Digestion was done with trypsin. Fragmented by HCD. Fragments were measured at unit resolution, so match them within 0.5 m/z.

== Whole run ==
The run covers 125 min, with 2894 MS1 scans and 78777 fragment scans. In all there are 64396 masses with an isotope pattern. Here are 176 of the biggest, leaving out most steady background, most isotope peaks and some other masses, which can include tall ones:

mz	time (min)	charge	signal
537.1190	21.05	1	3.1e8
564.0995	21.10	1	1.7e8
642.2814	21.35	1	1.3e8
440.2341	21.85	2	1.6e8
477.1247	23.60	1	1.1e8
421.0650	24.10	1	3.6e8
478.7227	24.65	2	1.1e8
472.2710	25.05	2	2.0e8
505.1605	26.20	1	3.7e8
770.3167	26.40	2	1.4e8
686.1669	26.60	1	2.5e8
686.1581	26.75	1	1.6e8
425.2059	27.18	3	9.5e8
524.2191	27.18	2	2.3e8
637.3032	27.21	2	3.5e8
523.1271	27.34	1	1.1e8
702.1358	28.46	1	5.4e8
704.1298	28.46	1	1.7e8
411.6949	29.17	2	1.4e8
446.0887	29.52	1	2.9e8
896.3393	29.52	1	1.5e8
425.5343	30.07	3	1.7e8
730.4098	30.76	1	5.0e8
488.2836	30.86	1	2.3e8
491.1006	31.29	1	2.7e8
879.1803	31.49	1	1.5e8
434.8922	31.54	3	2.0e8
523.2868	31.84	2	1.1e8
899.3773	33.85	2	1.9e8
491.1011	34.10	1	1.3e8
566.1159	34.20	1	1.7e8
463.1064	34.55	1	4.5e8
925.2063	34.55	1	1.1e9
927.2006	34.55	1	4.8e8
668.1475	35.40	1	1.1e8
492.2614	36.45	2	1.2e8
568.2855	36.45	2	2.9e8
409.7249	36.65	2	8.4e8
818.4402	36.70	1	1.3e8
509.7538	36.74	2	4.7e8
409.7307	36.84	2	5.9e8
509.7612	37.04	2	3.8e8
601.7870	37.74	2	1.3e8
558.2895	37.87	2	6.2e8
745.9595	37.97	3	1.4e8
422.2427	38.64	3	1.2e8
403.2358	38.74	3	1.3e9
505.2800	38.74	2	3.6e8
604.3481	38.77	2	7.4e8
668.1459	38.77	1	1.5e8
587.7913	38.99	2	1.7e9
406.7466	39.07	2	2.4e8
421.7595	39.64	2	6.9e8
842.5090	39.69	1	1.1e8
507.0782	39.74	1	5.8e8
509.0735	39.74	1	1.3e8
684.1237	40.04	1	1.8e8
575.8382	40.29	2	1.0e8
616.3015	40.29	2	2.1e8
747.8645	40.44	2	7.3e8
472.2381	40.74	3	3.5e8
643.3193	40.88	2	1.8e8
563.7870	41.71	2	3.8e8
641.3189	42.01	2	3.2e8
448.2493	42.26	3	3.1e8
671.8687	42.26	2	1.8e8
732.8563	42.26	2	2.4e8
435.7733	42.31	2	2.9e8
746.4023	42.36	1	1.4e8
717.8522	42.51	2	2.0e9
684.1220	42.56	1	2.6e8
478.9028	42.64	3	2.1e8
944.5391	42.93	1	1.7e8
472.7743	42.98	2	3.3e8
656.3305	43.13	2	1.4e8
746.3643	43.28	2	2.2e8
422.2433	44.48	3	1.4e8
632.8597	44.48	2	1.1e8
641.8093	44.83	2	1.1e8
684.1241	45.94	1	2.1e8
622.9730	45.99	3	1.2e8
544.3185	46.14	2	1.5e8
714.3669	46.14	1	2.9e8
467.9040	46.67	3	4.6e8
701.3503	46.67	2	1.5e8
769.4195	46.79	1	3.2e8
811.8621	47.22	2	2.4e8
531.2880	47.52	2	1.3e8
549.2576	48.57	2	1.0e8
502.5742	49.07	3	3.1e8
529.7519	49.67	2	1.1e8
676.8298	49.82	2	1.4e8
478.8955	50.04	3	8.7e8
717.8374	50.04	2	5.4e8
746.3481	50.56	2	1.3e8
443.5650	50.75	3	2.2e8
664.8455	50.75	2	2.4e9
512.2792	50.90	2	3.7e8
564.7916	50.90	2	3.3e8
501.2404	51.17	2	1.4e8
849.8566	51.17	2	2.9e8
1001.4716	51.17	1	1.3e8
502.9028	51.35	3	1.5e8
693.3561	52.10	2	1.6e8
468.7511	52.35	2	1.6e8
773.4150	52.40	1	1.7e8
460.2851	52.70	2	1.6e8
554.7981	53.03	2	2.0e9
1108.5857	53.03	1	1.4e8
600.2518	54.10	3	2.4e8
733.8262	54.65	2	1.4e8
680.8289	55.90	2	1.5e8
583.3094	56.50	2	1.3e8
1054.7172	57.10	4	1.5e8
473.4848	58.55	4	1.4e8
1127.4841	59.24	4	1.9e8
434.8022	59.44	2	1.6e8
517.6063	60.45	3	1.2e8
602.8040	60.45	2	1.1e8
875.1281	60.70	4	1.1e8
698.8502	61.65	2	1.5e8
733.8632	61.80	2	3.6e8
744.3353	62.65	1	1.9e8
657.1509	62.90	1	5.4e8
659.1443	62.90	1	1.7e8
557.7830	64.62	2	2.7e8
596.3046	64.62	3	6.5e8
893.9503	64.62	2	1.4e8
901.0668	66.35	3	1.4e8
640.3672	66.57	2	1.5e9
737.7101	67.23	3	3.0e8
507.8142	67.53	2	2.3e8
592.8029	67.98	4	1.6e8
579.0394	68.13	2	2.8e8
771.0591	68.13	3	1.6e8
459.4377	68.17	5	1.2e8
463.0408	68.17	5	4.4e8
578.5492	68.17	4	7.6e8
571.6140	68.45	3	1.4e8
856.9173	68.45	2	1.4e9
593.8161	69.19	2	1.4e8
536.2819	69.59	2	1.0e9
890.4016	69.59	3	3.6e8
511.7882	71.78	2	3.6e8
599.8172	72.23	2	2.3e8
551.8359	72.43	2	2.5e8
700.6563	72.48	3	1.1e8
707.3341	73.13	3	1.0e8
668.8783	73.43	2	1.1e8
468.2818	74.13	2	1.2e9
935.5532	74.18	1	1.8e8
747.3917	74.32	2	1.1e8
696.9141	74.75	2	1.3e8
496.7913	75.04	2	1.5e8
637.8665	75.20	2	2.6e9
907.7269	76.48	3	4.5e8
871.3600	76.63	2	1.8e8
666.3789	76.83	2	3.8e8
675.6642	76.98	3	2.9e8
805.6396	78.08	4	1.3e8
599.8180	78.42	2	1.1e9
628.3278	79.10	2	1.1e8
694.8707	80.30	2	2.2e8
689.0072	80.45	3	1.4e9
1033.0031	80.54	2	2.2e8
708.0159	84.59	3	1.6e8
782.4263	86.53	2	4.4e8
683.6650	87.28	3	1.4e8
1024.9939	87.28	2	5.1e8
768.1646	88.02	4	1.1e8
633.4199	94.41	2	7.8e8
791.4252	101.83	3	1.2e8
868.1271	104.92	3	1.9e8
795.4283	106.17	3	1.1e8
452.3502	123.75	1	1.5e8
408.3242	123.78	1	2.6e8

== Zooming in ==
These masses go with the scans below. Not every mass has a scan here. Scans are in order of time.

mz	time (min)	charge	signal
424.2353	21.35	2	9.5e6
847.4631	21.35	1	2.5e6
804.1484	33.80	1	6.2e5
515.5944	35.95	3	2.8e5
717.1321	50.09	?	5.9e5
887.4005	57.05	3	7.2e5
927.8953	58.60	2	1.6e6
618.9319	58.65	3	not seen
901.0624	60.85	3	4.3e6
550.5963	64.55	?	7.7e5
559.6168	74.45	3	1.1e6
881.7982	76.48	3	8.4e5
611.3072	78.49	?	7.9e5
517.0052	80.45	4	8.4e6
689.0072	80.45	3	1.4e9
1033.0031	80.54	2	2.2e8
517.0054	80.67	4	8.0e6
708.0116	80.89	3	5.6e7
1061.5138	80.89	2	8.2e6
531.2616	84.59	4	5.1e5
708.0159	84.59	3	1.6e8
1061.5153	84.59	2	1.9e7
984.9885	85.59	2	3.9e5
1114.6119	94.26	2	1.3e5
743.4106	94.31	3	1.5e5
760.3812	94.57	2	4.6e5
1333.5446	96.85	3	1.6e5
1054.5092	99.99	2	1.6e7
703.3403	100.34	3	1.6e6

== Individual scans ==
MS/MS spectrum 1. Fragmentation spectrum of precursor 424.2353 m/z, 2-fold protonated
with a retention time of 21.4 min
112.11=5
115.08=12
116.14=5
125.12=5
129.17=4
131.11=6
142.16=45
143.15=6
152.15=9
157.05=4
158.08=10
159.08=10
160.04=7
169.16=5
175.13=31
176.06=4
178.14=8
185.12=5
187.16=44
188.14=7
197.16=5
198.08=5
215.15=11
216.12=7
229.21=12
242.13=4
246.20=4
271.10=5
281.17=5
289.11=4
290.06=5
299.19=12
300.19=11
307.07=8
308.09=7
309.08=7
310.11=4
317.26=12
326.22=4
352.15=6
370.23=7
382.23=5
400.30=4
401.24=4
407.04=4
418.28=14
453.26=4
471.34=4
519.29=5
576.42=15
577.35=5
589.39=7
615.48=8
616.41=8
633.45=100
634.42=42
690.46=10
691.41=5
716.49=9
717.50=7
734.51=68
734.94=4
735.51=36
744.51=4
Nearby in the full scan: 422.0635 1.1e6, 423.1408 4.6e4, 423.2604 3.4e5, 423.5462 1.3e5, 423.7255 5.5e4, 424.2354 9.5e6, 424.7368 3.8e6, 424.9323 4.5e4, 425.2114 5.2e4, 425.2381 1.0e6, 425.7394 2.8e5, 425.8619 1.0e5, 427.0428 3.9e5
Peak labels: y1-NH3+ (158.08) | y1+ (175.13) | a2+ (187.16) | b2-H2O+ (197.16) | b2+ (215.15) | y2-NH3+ (229.21) | y2+ (246.20) | y3-H2O+ (299.19) | y3+ (317.26) | y4-H2O+ (400.30) | y4+ (418.28) | y5+ (519.29) | y6+ (576.42) | y6+ isotope (577.35) | y7-H2O+ (615.48) | y7-NH3+ (616.41) | y7+ (633.45) | y7+ isotope (634.42) | y8-H2O+ (716.49) | y8+ (734.51)
Rank 1: ITGGTTAAR
Reliability: very strong, 99%

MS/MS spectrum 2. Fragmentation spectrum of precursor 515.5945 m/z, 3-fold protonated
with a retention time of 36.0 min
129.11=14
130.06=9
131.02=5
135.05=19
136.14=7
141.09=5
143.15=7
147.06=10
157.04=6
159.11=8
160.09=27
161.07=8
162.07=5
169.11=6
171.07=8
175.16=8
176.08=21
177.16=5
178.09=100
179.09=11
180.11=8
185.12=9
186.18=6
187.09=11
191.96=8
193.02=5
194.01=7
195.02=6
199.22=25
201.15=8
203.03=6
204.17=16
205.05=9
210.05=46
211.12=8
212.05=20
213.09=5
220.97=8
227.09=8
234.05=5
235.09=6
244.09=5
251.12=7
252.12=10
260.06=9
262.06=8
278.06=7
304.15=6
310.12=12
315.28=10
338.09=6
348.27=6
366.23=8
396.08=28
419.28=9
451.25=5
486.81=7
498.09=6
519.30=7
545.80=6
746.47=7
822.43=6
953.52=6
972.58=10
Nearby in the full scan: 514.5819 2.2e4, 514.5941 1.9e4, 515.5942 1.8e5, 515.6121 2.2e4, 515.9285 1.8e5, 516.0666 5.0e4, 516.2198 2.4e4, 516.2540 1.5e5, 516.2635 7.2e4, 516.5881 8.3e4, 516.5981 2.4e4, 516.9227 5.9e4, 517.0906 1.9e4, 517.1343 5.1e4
Peak labels: y1-H2O+ (129.11) | y1+ (147.06) | y2-NH3+ (187.09) | a2+ (199.22) | y2+ (204.17) | y4++ (210.05) | b2+ (227.09) | y4+ (419.28) | y9++ (545.80) | y8+ (953.52)
Rank 1: IIDLHNQEYSQGK
Reliability: very strong, 99%

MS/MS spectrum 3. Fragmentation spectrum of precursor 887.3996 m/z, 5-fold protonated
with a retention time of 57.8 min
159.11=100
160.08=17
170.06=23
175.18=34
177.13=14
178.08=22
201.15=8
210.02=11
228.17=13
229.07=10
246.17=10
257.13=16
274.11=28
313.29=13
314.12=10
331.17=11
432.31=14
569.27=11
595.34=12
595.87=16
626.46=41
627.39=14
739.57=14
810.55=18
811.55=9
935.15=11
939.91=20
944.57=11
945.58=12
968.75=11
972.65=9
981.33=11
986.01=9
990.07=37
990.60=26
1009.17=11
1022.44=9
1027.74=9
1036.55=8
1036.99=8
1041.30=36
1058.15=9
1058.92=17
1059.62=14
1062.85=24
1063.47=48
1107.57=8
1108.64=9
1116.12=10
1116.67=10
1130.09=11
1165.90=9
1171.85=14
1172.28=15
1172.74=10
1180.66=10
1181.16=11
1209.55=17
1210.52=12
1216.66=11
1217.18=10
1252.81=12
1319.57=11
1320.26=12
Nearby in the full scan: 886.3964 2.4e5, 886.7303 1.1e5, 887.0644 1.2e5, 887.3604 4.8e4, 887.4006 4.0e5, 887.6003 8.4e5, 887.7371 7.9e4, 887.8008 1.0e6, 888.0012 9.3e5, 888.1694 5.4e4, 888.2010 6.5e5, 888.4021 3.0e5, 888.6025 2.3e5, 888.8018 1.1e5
Peak labels: no assignments
Rank 1: no confident match

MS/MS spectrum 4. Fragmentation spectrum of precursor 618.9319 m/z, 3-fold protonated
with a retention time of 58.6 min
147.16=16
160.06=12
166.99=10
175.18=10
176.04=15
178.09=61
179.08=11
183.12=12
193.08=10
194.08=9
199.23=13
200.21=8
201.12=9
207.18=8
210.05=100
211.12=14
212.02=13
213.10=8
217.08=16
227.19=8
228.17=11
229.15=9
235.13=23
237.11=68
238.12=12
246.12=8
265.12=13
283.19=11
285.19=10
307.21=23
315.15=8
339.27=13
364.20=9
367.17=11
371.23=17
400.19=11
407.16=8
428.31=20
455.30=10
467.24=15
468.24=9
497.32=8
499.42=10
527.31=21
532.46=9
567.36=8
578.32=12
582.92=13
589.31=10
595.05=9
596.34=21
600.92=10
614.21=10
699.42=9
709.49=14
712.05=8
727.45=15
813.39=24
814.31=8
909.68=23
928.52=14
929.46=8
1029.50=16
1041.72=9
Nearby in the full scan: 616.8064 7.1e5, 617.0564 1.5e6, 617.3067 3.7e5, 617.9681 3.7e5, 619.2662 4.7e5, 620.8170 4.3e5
Peak labels: y1+ (147.16) | y2+ (307.21) | b3+ (371.23) | y6++ (407.16) | b4+ (428.31) | y3+ (467.24) | b5+ (527.31) | y4-H2O+ (578.32) | y4+ or b6-H2O+ (596.34) | a7+ (699.42) | b7+ (727.45) | y6+ (813.39) | y6+ isotope (814.31) | y8+ (1029.50)
Rank 1: C[Carbamidomethyl]PLGVSLVTDGC[Carbamidomethyl]EC[Carbamidomethyl]C[Carbamidomethyl]K
Reliability: very strong, 99%

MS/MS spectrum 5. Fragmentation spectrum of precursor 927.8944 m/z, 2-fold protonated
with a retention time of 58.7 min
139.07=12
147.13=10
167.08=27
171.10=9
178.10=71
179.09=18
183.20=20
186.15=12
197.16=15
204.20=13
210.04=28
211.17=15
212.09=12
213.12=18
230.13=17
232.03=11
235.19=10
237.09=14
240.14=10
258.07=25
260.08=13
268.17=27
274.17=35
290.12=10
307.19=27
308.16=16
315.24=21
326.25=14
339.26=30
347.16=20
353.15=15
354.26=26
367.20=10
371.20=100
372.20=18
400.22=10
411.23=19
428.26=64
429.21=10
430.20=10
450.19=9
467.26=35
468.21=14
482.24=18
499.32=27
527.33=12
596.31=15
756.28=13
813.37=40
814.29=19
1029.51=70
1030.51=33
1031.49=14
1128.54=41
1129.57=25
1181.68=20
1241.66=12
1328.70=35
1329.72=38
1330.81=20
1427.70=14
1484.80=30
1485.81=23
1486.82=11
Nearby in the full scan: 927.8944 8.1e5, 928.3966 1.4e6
The same neutral mass as scan 4, in a different charge state and at about the same time. Recurring here: scan 4's b3+, b4+, b5+, y1+, y2+, y3+, y6+ and y8+.
Peak labels: y1+ (147.13) | a2+ (230.13) | b2-H2O+ (240.14) | b2+ (258.07) | y2-NH3+ (290.12) | y2+ (307.19) | b3-H2O+ (353.15) | b3+ (371.20) | b3+ isotope (372.20) | a4+ (400.22) | b4+ (428.26) | b4+ isotope (429.21) | y3-NH3+ (450.19) | y3+ (467.26) | y3+ isotope (468.21) | a5+ (499.32) | b5+ (527.33) | y4+ (596.31) | y5+ (756.28) | y6+ (813.37) | y6+ isotope (814.29) | y8+ (1029.51) | y8+ isotope (1030.51) | y9+ (1128.54) | y9+ isotope (1129.57) | y10+ or b12-H2O+ (1241.66) | y11+ (1328.70) | y12+ (1427.70) | y13+ (1484.80) | y13+ isotope (1485.81)
Rank 1: C[Carbamidomethyl]PLGVSLVTDGC[Carbamidomethyl]EC[Carbamidomethyl]C[Carbamidomethyl]K
Reliability: very strong, 99%

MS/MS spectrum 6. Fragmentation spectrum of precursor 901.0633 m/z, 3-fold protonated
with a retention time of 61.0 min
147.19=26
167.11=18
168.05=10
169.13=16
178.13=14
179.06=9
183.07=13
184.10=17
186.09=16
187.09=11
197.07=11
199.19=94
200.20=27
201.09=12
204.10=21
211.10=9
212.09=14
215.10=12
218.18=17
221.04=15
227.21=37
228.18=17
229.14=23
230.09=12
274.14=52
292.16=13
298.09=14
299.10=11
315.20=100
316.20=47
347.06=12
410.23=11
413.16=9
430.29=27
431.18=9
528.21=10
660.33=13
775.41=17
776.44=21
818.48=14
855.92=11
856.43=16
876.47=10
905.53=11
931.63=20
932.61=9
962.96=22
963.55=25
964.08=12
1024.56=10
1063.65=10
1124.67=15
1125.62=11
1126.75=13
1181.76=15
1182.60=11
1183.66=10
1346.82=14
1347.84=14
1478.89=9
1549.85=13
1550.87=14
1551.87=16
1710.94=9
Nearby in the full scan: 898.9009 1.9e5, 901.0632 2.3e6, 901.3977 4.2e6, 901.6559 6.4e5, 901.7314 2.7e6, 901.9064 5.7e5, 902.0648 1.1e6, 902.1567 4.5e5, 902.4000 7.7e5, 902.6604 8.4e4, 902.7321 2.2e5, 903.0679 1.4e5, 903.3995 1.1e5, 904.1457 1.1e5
Peak labels: no assignments
Rank 1: unidentified

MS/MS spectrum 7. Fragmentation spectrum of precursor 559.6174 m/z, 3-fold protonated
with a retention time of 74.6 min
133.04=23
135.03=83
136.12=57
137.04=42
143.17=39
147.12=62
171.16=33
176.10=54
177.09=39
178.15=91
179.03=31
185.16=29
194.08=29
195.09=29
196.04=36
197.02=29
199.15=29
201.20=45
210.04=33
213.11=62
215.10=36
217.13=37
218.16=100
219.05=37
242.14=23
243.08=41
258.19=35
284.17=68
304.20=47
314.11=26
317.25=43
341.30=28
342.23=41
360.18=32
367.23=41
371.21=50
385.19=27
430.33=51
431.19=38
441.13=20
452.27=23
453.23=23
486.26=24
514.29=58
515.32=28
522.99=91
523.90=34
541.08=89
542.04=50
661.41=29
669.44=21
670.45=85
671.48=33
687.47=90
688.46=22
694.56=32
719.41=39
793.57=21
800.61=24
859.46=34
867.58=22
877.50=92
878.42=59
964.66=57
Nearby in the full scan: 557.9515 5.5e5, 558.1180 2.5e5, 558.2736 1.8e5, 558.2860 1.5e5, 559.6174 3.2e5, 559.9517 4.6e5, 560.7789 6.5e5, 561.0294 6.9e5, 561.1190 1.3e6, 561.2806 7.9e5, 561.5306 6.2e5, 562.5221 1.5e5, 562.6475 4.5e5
Peak labels: y1+ (147.12) | a2+ (217.13) | y2+ (218.16) | y3+ (317.25) | b3+ (360.18) | y4+ (430.33) | b5-H2O+ (514.29) | b6+ (661.41) | y6-H2O+ (669.44) | y6+ (687.47) | y6+ isotope (688.46) | y7+ (800.61)
Rank 1: FPDATETDLQELVAK
Reliability: very strong, 99%

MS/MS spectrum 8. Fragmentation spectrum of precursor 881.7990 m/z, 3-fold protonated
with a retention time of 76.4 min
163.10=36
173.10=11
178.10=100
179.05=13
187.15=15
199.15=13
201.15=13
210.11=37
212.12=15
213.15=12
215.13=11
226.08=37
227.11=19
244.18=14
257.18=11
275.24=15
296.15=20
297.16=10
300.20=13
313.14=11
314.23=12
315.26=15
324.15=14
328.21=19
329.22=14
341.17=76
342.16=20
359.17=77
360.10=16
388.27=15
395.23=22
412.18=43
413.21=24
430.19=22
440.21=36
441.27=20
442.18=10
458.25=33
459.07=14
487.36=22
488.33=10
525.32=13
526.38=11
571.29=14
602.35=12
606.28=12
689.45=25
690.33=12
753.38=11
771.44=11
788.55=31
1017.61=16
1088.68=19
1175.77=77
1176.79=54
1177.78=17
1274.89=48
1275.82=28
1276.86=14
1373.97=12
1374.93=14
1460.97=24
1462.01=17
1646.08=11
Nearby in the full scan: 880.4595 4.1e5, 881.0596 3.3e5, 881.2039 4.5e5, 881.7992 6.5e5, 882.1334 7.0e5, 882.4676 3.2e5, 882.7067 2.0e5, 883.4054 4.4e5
Peak labels: b2-H2O+ (226.08) | b2+ (244.18) | y2-H2O+ (257.18) | y2+ (275.24) | b3-H2O+ (341.17) | b3+ (359.17) | b3+ isotope (360.10) | y3+ (388.27) | b4-H2O+ (440.21) | b4+ (458.25) | y4+ (487.36) | b5+ (571.29) | y5+ (602.35) | y6+ (689.45) | y6+ isotope (690.33) | b7-H2O+ (753.38) | b7+ (771.44) | y7+ (788.55) | y9+ (1017.61) | y10+ (1088.68) | y11+ (1175.77) | y11+ isotope (1176.79) | y12+ (1274.89) | y12+ isotope (1275.82) | y13+ (1373.97) | y14+ (1460.97) | y14+ isotope (1462.01) | y16+ (1646.08)
Rank 1: ENDVIISINGQSVVSANDVSDVIKK
Reliability: very strong, 99%

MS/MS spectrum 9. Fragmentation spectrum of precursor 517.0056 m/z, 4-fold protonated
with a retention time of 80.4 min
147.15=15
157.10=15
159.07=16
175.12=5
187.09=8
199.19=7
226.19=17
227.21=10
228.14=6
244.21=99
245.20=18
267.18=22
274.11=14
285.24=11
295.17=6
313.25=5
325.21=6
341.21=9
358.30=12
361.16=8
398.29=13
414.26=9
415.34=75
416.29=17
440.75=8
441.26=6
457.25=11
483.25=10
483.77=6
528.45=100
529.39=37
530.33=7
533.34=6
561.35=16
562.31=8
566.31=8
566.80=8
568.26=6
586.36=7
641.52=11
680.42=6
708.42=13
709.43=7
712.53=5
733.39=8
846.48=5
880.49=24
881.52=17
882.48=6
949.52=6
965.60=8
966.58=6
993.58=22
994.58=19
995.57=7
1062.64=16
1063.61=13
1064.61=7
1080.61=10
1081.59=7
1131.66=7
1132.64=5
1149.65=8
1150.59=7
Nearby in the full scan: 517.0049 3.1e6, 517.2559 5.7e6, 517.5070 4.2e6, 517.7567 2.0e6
Peak labels: y1+ (147.15) | y2-H2O+ (226.19) | y2+ (244.21) | a2+ (267.18) | b2+ (295.17) | y3-NH3+ (341.21) | y3+ (358.30) | y4-NH3+ (398.29) | y8++ (414.26) | y4+ (415.34) | y4+ isotope (416.29) | y5+ (528.45) | y5+ isotope (529.39) | a4+ (533.34) | b4+ (561.35) | b4+ isotope (562.31) | y6+ (641.52) | a5+ (680.42) | b5+ (708.42) | b5+ isotope (709.43) | y7+ (712.53) | b7+ (880.49) | b7+ isotope (881.52) | a8+ (965.60) | b8+ (993.58) | b9+ (1080.61) | b9+ isotope (1081.59) | b10-H2O+ (1149.65) | b10-H2O+ isotope (1150.59)
Rank 1: FFEHFGDLSSADAILGNPK
Reliability: very strong, 99%

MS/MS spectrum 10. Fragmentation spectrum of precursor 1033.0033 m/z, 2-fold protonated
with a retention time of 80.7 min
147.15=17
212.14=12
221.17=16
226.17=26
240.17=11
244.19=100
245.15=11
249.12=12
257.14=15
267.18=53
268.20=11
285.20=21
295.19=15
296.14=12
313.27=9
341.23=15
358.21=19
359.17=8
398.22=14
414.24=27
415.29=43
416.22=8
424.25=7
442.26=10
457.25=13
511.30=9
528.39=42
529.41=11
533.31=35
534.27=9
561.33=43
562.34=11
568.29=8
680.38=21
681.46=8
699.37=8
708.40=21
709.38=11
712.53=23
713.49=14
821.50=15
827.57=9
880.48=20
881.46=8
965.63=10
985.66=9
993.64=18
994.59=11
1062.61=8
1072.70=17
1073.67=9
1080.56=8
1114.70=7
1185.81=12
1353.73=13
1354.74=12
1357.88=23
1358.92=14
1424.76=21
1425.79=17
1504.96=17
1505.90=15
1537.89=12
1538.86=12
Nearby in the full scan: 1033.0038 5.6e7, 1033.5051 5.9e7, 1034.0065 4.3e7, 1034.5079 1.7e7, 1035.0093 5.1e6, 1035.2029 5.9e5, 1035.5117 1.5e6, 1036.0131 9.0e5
Same neutral mass as scan 9, at another charge and at about the same time. Shared peaks include scan 9's b8+, b9+, y1+, y2+, y3+, y4+, y5+ and y7+.
Peak labels: y1+ (147.15) | y2-H2O+ (226.17) | y2+ (244.19) | a2+ (267.18) | b2+ (295.19) | y3-NH3+ (341.23) | y3+ (358.21) | y4-NH3+ (398.22) | y4+ (415.29) | y4+ isotope (416.22) | b3+ (424.25) | y5-NH3+ (511.30) | y5+ (528.39) | y5+ isotope (529.41) | a4+ (533.31) | b4+ (561.33) | b4+ isotope (562.34) | a5+ (680.38) | b5+ (708.40) | b5+ isotope (709.38) | y7+ (712.53) | y7+ isotope (713.49) | y16++ (821.50) | y8+ (827.57) | b7+ (880.48) | b7+ isotope (881.46) | a8+ (965.63) | y10+ (985.66) | b8+ (993.64) | b8+ isotope (994.59) | b9-H2O+ (1062.61) | y11+ (1072.70) | y11+ isotope (1073.67) | b9+ (1080.56) | y12+ (1185.81) | b12+ (1353.73) | b12+ isotope (1354.74) | y14+ (1357.88) | y14+ isotope (1358.92) | b13+ (1424.76) | b13+ isotope (1425.79) | y15+ (1504.96) | y15+ isotope (1505.90) | b14+ (1537.89) | b14+ isotope (1538.86)
Rank 1: FFEHFGDLSSADAILGNPK
Reliability: very strong, 99%

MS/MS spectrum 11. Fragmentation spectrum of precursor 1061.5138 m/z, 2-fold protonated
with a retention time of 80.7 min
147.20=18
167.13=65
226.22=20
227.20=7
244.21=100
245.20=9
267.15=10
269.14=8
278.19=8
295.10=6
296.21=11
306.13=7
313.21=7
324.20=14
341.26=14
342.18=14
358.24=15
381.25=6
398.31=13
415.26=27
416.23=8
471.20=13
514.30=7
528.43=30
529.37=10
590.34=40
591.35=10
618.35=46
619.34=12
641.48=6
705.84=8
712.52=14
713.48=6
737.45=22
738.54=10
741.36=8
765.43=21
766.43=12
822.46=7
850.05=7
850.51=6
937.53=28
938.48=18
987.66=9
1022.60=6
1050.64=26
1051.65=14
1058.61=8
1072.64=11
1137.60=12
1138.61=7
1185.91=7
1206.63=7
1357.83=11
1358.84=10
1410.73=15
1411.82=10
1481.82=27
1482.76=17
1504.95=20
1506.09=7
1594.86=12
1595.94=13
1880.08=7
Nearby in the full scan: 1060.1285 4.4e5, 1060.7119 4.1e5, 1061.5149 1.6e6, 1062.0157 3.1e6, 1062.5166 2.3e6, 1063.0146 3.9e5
Compared with scan 9, this peptide measures about 57.02 Da heavier. Recurring here: scan 9's b2+, y1+, y2+, y3+, y4+, y5+, y6+ and y7+. Shifted by that mass: that scan's b4+ to 618.35, b5+ to 765.43, b7+ to 937.53, b8+ to 1050.64, b9+ to 1137.60.
Peak labels: y1+ (147.20) | y2-H2O+ (226.22) | y2+ (244.21) | a2+ (267.15) | b2-NH3+ (278.19) | b2+ (295.10) | y3-NH3+ (341.26) | y3+ (358.24) | y4-NH3+ (398.31) | y4+ (415.26) | y4+ isotope (416.23) | y5+ (528.43) | y5+ isotope (529.37) | a4+ (590.34) | b4+ (618.35) | b4+ isotope (619.34) | y6+ (641.48) | b12++ (705.84) | y7+ (712.52) | y7+ isotope (713.48) | a5+ (737.45) | b13++ (741.36) | b5+ (765.43) | b5+ isotope (766.43) | b6+ (822.46) | y16++ (850.05) | b7+ (937.53) | b7+ isotope (938.48) | a8+ (1022.60) | b8+ (1050.64) | b8+ isotope (1051.65) | y11+ (1072.64) | b9+ (1137.60) | b9+ isotope (1138.61) | y12+ (1185.91) | b10-H2O+ (1206.63) | y14+ (1357.83) | y14+ isotope (1358.84) | b12+ (1410.73) | b12+ isotope (1411.82) | b13+ (1481.82) | b13+ isotope (1482.76) | y15+ (1504.95) | y15+ isotope (1506.09) | b14+ (1594.86) | b14+ isotope (1595.94)
Rank 1: FFEH[Carbamidomethyl]FGDLSSADAILGNPK
Reliability: strong, 85%
Other candidates: FFE[Carbamidomethyl]HFGDLSSADAILGNPK (very weak, 5%)
The peaks do not settle the modification site.

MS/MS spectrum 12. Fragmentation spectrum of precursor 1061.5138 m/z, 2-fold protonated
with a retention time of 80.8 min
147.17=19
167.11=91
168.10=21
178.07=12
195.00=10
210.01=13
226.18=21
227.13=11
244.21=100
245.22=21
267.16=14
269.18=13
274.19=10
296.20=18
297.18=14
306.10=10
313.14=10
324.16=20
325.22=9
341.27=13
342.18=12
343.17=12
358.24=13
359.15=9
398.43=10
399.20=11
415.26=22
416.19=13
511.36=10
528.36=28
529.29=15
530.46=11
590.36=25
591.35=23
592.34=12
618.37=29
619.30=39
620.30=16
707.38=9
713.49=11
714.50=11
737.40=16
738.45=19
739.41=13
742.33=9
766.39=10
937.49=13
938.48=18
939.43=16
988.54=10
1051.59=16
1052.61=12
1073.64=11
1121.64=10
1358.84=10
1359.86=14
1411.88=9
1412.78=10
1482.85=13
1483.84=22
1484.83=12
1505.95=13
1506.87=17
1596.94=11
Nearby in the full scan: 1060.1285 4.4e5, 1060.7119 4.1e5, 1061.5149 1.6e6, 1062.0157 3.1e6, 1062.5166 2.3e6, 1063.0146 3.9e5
Peak labels: y1+ (147.17) | y2-H2O+ (226.18) | y2+ (244.21) | a2+ (267.16) | y3-NH3+ (341.27) | y3+ (358.24) | y4+ (415.26) | y5-NH3+ (511.36) | y5+ (528.36) | a4+ (590.36) | b4+ (618.37) | a5+ (737.40) | b7+ (937.49)
Rank 1: FFEH[Carbamidomethyl]FGDLSSADAILGNPK
Reliability: very weak, 15%
Other candidates: [Carbamidomethyl]-FFEHFGDLSSADAILGNPK (very weak, 15%); FFE[Carbamidomethyl]HFGDLSSADAILGNPK (very weak, 5%)
The peaks do not settle the modification site.

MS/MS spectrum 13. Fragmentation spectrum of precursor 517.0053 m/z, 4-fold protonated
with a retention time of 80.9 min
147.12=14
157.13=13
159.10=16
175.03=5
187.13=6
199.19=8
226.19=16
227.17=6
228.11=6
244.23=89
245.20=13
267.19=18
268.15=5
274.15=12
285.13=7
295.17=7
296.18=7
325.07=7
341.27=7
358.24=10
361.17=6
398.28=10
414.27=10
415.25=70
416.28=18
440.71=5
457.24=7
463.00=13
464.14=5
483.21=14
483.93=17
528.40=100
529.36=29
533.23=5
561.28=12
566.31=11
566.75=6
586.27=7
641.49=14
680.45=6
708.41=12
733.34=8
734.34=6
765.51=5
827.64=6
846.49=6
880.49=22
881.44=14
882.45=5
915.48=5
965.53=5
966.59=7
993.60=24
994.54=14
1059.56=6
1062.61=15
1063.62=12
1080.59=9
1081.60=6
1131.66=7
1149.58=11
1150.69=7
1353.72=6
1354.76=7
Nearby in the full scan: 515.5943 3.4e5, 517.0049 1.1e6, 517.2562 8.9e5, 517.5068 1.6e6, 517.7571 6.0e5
The same neutral mass as scan 10, in a different charge state and at about the same time. Shared peaks include that scan's b9+, b12+, y1+, y2+, y3+, y4+, y5+ and y8+.
Peak labels: y1+ (147.12) | y2-H2O+ (226.19) | y2+ (244.23) | a2+ (267.19) | b2+ (295.17) | y3-NH3+ (341.27) | y3+ (358.24) | y4-NH3+ (398.28) | y8++ (414.27) | y4+ (415.25) | y4+ isotope (416.28) | y5+ (528.40) | y5+ isotope (529.36) | b4+ (561.28) | y6+ (641.49) | b5+ (708.41) | b6+ (765.51) | y8+ (827.64) | b7+ (880.49) | b7+ isotope (881.44) | a8+ (965.53) | b8+ (993.60) | b8+ isotope (994.54) | b9-H2O+ (1062.61) | b9-H2O+ isotope (1063.62) | b9+ (1080.59) | b9+ isotope (1081.60) | b10-H2O+ (1149.58) | b10-H2O+ isotope (1150.69) | b12+ (1353.72)
Rank 1: FFEHFGDLSSADAILGNPK
Reliability: very strong, 99%

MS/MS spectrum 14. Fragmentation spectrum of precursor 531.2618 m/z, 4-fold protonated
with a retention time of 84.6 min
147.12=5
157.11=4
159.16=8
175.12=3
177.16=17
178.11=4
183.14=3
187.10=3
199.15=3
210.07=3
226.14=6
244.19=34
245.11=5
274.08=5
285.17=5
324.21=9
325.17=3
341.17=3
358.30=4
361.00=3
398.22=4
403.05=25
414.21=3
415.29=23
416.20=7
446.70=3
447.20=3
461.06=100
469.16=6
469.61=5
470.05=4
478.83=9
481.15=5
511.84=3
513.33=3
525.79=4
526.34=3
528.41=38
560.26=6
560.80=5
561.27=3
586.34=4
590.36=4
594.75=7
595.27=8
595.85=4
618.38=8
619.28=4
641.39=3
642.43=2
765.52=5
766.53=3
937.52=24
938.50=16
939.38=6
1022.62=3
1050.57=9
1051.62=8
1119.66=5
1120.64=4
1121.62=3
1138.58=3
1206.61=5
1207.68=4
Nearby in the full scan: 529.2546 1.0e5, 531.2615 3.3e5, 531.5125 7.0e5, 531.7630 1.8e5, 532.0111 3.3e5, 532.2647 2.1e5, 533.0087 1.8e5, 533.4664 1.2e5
Same neutral mass as scan 11, in a different charge state, but 4 min later. A modification may sit on another residue here, which would move the fragments between the two sites. The peaks in common include that scan's b7+, b8+, y1+, y2+, y3+, y4+, y5+ and y6+.
Peak labels: y1+ (147.12) | a1+ (177.16) | y2+ (244.19) | a2+ (324.21) | y3+ (358.30) | y4-NH3+ (398.22) | y4+ (415.29) | y4+ isotope (416.20) | b8++ (525.79) | y5+ (528.41) | b4+ (618.38) | b4+ isotope (619.28) | y6+ (641.39) | b5+ (765.52) | b5+ isotope (766.53) | b7+ (937.52) | b7+ isotope (938.50) | b8+ (1050.57) | b10-H2O+ (1206.61)
Rank 1: [Carbamidomethyl]-FFEHFGDLSSADAILGNPK
Reliability: weak, 60%
Other candidates: FFEH[Carbamidomethyl]FGDLSSADAILGNPK (very weak, 5%); FFE[Carbamidomethyl]HFGDLSSADAILGNPK (very weak, 5%)
The peaks do not settle the modification site.

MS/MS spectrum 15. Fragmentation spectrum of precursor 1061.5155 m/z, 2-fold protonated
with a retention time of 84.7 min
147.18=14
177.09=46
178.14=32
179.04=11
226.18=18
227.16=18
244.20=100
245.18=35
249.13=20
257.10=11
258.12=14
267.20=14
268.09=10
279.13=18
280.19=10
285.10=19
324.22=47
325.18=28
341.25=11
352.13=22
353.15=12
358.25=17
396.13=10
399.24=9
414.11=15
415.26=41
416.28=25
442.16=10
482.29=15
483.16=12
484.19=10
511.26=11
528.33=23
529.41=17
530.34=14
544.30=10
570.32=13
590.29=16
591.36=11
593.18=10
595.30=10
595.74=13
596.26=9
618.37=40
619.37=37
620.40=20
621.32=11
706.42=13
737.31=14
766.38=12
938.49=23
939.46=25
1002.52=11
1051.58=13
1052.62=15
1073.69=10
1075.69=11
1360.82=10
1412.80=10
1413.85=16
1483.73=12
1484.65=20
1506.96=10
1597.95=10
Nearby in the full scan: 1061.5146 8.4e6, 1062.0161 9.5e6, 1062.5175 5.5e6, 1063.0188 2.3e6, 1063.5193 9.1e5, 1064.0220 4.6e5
Peak labels: y1+ (147.18) | a1+ (177.09) | y2-H2O+ (226.18) | y2+ (244.20) | a2+ (324.22) | y3-NH3+ (341.25) | b2+ (352.13) | y3+ (358.25) | y4+ (415.26) | y5-NH3+ (511.26) | y5+ (528.33) | a4+ (590.29) | b4+ (618.37) | a5+ (737.31) | prec-H2O++ (1052.62)
Rank 1: [Carbamidomethyl]-FFEHFGDLSSADAILGNPK
Reliability: very weak, 35%

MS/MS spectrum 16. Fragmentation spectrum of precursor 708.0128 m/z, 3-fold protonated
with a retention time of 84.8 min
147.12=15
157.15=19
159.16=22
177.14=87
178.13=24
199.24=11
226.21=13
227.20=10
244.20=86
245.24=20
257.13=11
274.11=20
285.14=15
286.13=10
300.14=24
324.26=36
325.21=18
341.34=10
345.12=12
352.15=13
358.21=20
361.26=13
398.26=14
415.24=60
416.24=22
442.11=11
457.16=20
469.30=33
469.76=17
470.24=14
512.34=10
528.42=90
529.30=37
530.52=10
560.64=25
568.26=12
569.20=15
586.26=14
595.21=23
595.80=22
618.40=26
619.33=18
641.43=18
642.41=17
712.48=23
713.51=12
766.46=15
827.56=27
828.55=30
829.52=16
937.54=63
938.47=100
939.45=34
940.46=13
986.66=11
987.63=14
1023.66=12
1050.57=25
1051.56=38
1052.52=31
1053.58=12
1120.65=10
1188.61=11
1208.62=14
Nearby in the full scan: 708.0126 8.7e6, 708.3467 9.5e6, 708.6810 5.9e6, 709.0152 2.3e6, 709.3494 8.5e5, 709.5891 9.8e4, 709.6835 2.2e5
Same neutral mass as scan 11, at another charge, but 4 min later. A modification may sit on another residue here, which would move the fragments between the two sites. Shared peaks include that scan's b8+, y1+, y2+, y3+, y4+, y5+, y6+ and y7+.
Peak labels: y1+ (147.12) | a1+ (177.14) | y2-H2O+ (226.21) | y2+ (244.20) | a2+ (324.26) | b2+ (352.15) | y3+ (358.21) | y4-NH3+ (398.26) | y4+ (415.24) | y4+ isotope (416.24) | b7++ (469.30) | y5+ (528.42) | y5+ isotope (529.30) | b9++ (569.20) | b4+ (618.40) | y6+ (641.43) | y7+ (712.48) | y7+ isotope (713.51) | y8+ (827.56) | b7+ (937.54) | b8+ (1050.57)
Rank 1: [Carbamidomethyl]-FFEHFGDLSSADAILGNPK
Reliability: weak, 60%
Other candidates: FFEH[Carbamidomethyl]FGDLSSADAILGNPK (very weak, 5%)
The peaks do not settle the modification site.

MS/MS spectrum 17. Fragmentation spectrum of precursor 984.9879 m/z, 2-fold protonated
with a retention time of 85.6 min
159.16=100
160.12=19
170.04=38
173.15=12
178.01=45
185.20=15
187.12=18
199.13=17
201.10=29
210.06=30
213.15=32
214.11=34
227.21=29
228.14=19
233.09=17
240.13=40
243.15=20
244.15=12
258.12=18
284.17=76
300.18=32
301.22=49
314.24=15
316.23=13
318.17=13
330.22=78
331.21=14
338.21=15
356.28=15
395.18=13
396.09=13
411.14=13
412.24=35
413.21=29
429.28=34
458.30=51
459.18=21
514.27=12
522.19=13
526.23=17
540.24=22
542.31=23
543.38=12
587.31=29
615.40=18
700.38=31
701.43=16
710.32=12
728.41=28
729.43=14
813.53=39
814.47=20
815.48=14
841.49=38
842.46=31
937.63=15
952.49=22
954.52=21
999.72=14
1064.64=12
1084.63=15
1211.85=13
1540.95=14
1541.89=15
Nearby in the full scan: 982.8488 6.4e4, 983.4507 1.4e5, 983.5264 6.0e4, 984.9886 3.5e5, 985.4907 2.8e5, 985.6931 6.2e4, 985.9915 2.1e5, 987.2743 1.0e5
Peak labels: y2+ (233.09) | b2-NH3+ (284.17) | b2+ (301.22) | y3+ (330.22) | b3-H2O+ (411.14) | b3-NH3+ (412.24) | b3+ (429.28) | y4+ (458.30) | y4+ isotope (459.18) | b4+ (526.23) | y5+ (587.31) | y6+ (700.38) | y6+ isotope (701.43) | y7+ (813.53) | y7+ isotope (814.47) | b8-H2O+ (952.49) | y8+ (999.72) | y13+ (1540.95) | y13+ isotope (1541.89)
Rank 1: WNQPESDLWLIEKPDV
Reliability: very strong, 99%

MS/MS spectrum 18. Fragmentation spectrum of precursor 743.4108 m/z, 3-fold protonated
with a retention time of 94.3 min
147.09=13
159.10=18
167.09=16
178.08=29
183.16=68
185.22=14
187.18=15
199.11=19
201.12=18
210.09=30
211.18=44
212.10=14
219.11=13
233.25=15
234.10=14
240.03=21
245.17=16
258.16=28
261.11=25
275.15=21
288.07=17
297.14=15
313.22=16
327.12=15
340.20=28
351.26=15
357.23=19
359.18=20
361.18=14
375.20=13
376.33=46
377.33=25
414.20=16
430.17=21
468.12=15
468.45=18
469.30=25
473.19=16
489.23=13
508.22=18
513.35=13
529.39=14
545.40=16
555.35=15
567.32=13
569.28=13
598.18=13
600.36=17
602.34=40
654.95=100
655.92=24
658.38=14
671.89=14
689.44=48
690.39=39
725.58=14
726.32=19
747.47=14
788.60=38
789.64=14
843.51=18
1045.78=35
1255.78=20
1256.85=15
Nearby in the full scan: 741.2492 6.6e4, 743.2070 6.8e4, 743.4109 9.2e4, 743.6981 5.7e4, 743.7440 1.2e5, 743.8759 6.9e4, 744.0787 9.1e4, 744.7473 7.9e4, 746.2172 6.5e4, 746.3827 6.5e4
Peak labels: y1+ (147.09) | a2+ (233.25) | y4++ (245.17) | y2-NH3+ (258.16) | b2+ (261.11) | y2+ (275.15) | y3-NH3+ (359.18) | y3+ (376.33) | y4+ (489.23) | y5+ (602.34) | y6+ (689.44) | y7+ (788.60) | y7+ isotope (789.64) | b8-NH3+ (843.51) | y9+ (1045.78) | y11+ (1255.78) | y11+ isotope (1256.85)
Rank 1: IFAENDAVIPLEQVSLLTQK
Reliability: very strong, 99%

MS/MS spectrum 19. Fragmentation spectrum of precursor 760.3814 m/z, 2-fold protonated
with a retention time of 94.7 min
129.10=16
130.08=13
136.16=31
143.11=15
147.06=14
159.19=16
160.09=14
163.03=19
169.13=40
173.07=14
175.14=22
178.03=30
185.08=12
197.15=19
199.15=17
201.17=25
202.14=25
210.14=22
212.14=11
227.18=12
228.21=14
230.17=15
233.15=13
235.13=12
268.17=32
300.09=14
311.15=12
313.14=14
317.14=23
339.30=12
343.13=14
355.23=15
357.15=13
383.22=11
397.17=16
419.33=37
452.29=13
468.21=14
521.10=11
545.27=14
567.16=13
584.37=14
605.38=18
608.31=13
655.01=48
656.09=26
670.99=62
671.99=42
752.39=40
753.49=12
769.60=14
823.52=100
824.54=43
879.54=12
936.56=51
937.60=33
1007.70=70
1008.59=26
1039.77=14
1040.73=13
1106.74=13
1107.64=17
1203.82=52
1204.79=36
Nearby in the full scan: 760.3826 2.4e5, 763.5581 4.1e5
Peak labels: y1+ (175.14) | b2-NH3+ (185.08) | b2+ (202.14) | b3-NH3+ (300.09) | b3+ (317.14) | b4-NH3+ (397.17) | y3+ (419.33) | b6+ (584.37) | y5+ (605.38) | y6+ (752.39) | y6+ isotope (753.49) | y7+ (823.52) | y7+ isotope (824.54) | y8+ (936.56) | y8+ isotope (937.60) | y9+ (1007.70) | y9+ isotope (1008.59) | y10+ (1106.74) | y11+ (1203.82) | y11+ isotope (1204.79)
Rank 1: SNDPVAIAFADMLR
Reliability: very strong, 99%

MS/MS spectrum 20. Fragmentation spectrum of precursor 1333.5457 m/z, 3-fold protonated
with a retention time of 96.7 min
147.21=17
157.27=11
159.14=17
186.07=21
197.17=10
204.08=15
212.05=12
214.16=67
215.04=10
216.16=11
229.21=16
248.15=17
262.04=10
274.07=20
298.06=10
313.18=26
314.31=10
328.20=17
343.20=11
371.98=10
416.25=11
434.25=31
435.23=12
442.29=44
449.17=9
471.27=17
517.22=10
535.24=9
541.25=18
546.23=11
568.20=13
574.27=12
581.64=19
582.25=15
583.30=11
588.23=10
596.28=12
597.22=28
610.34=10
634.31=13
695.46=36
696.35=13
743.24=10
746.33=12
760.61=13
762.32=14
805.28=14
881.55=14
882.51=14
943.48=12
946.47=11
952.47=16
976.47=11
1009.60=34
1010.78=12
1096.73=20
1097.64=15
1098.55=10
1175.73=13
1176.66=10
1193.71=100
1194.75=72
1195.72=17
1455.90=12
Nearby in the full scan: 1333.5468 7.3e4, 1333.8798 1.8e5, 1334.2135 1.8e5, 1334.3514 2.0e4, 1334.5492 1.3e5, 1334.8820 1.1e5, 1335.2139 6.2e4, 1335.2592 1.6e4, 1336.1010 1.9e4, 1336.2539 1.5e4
Peak labels: y1+ (147.21) | immonium W (159.14) | a2+ (186.07) | b2-NH3+ (197.17) | b2+ (214.16) | y2+ (248.15) | b3+ (313.18) | y3-H2O+ (416.25) | y3+ (434.25) | y3+ isotope (435.23) | b4+ (442.29) | b5+ (541.25) | b6-H2O+ (610.34) | y5+ (695.46) | y5+ isotope (696.35) | y6+ (881.55) | b9+ (943.48) | y7+ (952.47) | y8+ (1009.60) | y8+ isotope (1010.78) | y9+ (1096.73) | y9+ isotope (1097.64) | y10+ (1193.71) | y10+ isotope (1194.75)
Rank 1: VNVEVSAEDMLTC[Carbamidomethyl]C[Carbamidomethyl]GSEC[Carbamidomethyl]GDGC[Carbamidomethyl]NGGFPSGAWNFWTK
Reliability: strong, 90%

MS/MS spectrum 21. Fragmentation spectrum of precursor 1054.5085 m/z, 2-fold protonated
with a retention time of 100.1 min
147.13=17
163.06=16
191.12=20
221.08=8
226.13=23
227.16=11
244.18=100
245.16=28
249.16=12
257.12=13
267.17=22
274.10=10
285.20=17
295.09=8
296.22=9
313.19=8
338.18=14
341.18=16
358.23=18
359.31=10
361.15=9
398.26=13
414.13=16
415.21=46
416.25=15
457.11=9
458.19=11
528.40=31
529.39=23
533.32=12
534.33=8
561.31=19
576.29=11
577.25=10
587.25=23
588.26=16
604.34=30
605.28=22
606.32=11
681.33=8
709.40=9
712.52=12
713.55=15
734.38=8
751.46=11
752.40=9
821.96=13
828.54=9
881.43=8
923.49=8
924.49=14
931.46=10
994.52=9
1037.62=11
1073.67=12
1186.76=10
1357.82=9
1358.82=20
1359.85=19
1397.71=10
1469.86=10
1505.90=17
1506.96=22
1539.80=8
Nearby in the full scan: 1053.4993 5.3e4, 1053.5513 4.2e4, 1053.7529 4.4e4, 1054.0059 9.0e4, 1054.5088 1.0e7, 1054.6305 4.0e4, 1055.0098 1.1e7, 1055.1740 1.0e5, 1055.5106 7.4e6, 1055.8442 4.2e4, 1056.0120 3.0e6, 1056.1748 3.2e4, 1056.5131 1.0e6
Against scan 11, the neutral mass is about 14.01 Da lighter. The peaks in common include scan 11's y1+, y2+, y3+, y4+, y5+, y7+ and y14+. Moved by the same mass: that scan's b4+ to 604.34, b5+ to 751.46, b7+ to 923.49.
Peak labels: y1+ (147.13) | a1+ (163.06) | b1+ (191.12) | y2-H2O+ (226.13) | y2+ (244.18) | b2+ (338.18) | y3-NH3+ (341.18) | y3+ (358.23) | y4-NH3+ (398.26) | y4+ (415.21) | y4+ isotope (416.25) | y5+ (528.40) | a4+ (576.29) | b4+ (604.34) | y7+ (712.52) | b5+ (751.46) | b7+ (923.49) | y14+ (1357.82)
Rank 1: [Carbamyl]-FFEHFGDLSSADAILGNPK
Reliability: strong, 85%

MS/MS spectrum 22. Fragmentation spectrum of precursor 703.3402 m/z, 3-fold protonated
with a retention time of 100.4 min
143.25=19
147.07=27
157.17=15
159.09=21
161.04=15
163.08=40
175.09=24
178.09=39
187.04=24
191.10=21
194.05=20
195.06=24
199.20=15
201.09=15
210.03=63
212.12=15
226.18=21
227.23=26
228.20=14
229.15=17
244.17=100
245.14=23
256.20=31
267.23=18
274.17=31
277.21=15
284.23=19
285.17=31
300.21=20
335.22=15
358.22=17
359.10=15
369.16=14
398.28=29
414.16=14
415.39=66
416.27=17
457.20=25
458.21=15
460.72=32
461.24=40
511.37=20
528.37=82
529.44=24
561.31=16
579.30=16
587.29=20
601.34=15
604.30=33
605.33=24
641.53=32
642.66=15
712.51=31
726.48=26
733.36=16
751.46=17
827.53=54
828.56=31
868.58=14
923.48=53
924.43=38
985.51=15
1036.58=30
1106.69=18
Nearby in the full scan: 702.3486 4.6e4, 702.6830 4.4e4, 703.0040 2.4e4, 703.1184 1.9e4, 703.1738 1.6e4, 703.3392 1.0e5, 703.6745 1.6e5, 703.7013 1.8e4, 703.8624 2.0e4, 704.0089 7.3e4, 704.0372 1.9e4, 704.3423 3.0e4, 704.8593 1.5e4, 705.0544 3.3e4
Same neutral mass as scan 21, in a different charge state and at about the same time. Recurring here: that scan's b5+, b7+, y1+, y2+, y3+, y4+, y5+ and y7+.
Peak labels: y1+ (147.07) | a1+ (163.08) | b1+ (191.10) | y2-H2O+ (226.18) | y2-NH3+ (227.23) | y2+ (244.17) | y3+ (358.22) | y4-NH3+ (398.28) | y4+ (415.39) | y4+ isotope (416.27) | y5-NH3+ (511.37) | y5+ (528.37) | y5+ isotope (529.44) | b4+ (604.30) | y6+ or b11++ (641.53) | y7+ (712.51) | b5-H2O+ (733.36) | b5+ (751.46) | y8+ (827.53) | y8+ isotope (828.56) | b7+ (923.48) | b7+ isotope (924.43) | y10+ (985.51) | b8+ (1036.58)
Rank 1: [Carbamyl]-FFEHFGDLSSADAILGNPK
Reliability: moderate, 80%

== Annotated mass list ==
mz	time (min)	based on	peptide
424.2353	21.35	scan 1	ITGGTTAAR
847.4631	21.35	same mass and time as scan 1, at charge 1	ITGGTTAAR
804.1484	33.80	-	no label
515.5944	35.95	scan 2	IIDLHNQEYSQGK
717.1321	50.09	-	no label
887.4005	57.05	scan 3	no label
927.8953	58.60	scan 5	C[Carbamidomethyl]PLGVSLVTDGC[Carbamidomethyl]EC[Carbamidomethyl]C[Carbamidomethyl]K
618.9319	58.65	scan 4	C[Carbamidomethyl]PLGVSLVTDGC[Carbamidomethyl]EC[Carbamidomethyl]C[Carbamidomethyl]K
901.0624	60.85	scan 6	no label
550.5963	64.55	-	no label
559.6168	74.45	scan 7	FPDATETDLQELVAK
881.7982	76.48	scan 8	ENDVIISINGQSVVSANDVSDVIKK
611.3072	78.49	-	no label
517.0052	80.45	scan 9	FFEHFGDLSSADAILGNPK
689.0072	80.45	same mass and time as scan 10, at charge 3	FFEHFGDLSSADAILGNPK
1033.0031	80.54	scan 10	FFEHFGDLSSADAILGNPK
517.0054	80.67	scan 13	FFEHFGDLSSADAILGNPK
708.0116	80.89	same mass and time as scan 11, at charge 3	FFEH[Carbamidomethyl]FGDLSSADAILGNPK (site uncertain)
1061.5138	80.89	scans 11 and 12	FFEH[Carbamidomethyl]FGDLSSADAILGNPK (site uncertain)
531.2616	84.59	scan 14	[Carbamidomethyl]-FFEHFGDLSSADAILGNPK (uncertain)
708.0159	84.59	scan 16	[Carbamidomethyl]-FFEHFGDLSSADAILGNPK (uncertain)
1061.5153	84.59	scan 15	[Carbamidomethyl]-FFEHFGDLSSADAILGNPK (only a guess)
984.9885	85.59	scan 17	WNQPESDLWLIEKPDV
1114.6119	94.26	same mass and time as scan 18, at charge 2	IFAENDAVIPLEQVSLLTQK
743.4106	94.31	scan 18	IFAENDAVIPLEQVSLLTQK
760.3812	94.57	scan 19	SNDPVAIAFADMLR
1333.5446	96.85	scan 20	VNVEVSAEDMLTC[Carbamidomethyl]C[Carbamidomethyl]GSEC[Carbamidomethyl]GDGC[Carbamidomethyl]NGGFPSGAWNFWTK
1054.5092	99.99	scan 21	[Carbamyl]-FFEHFGDLSSADAILGNPK
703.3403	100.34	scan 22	[Carbamyl]-FFEHFGDLSSADAILGNPK (uncertain)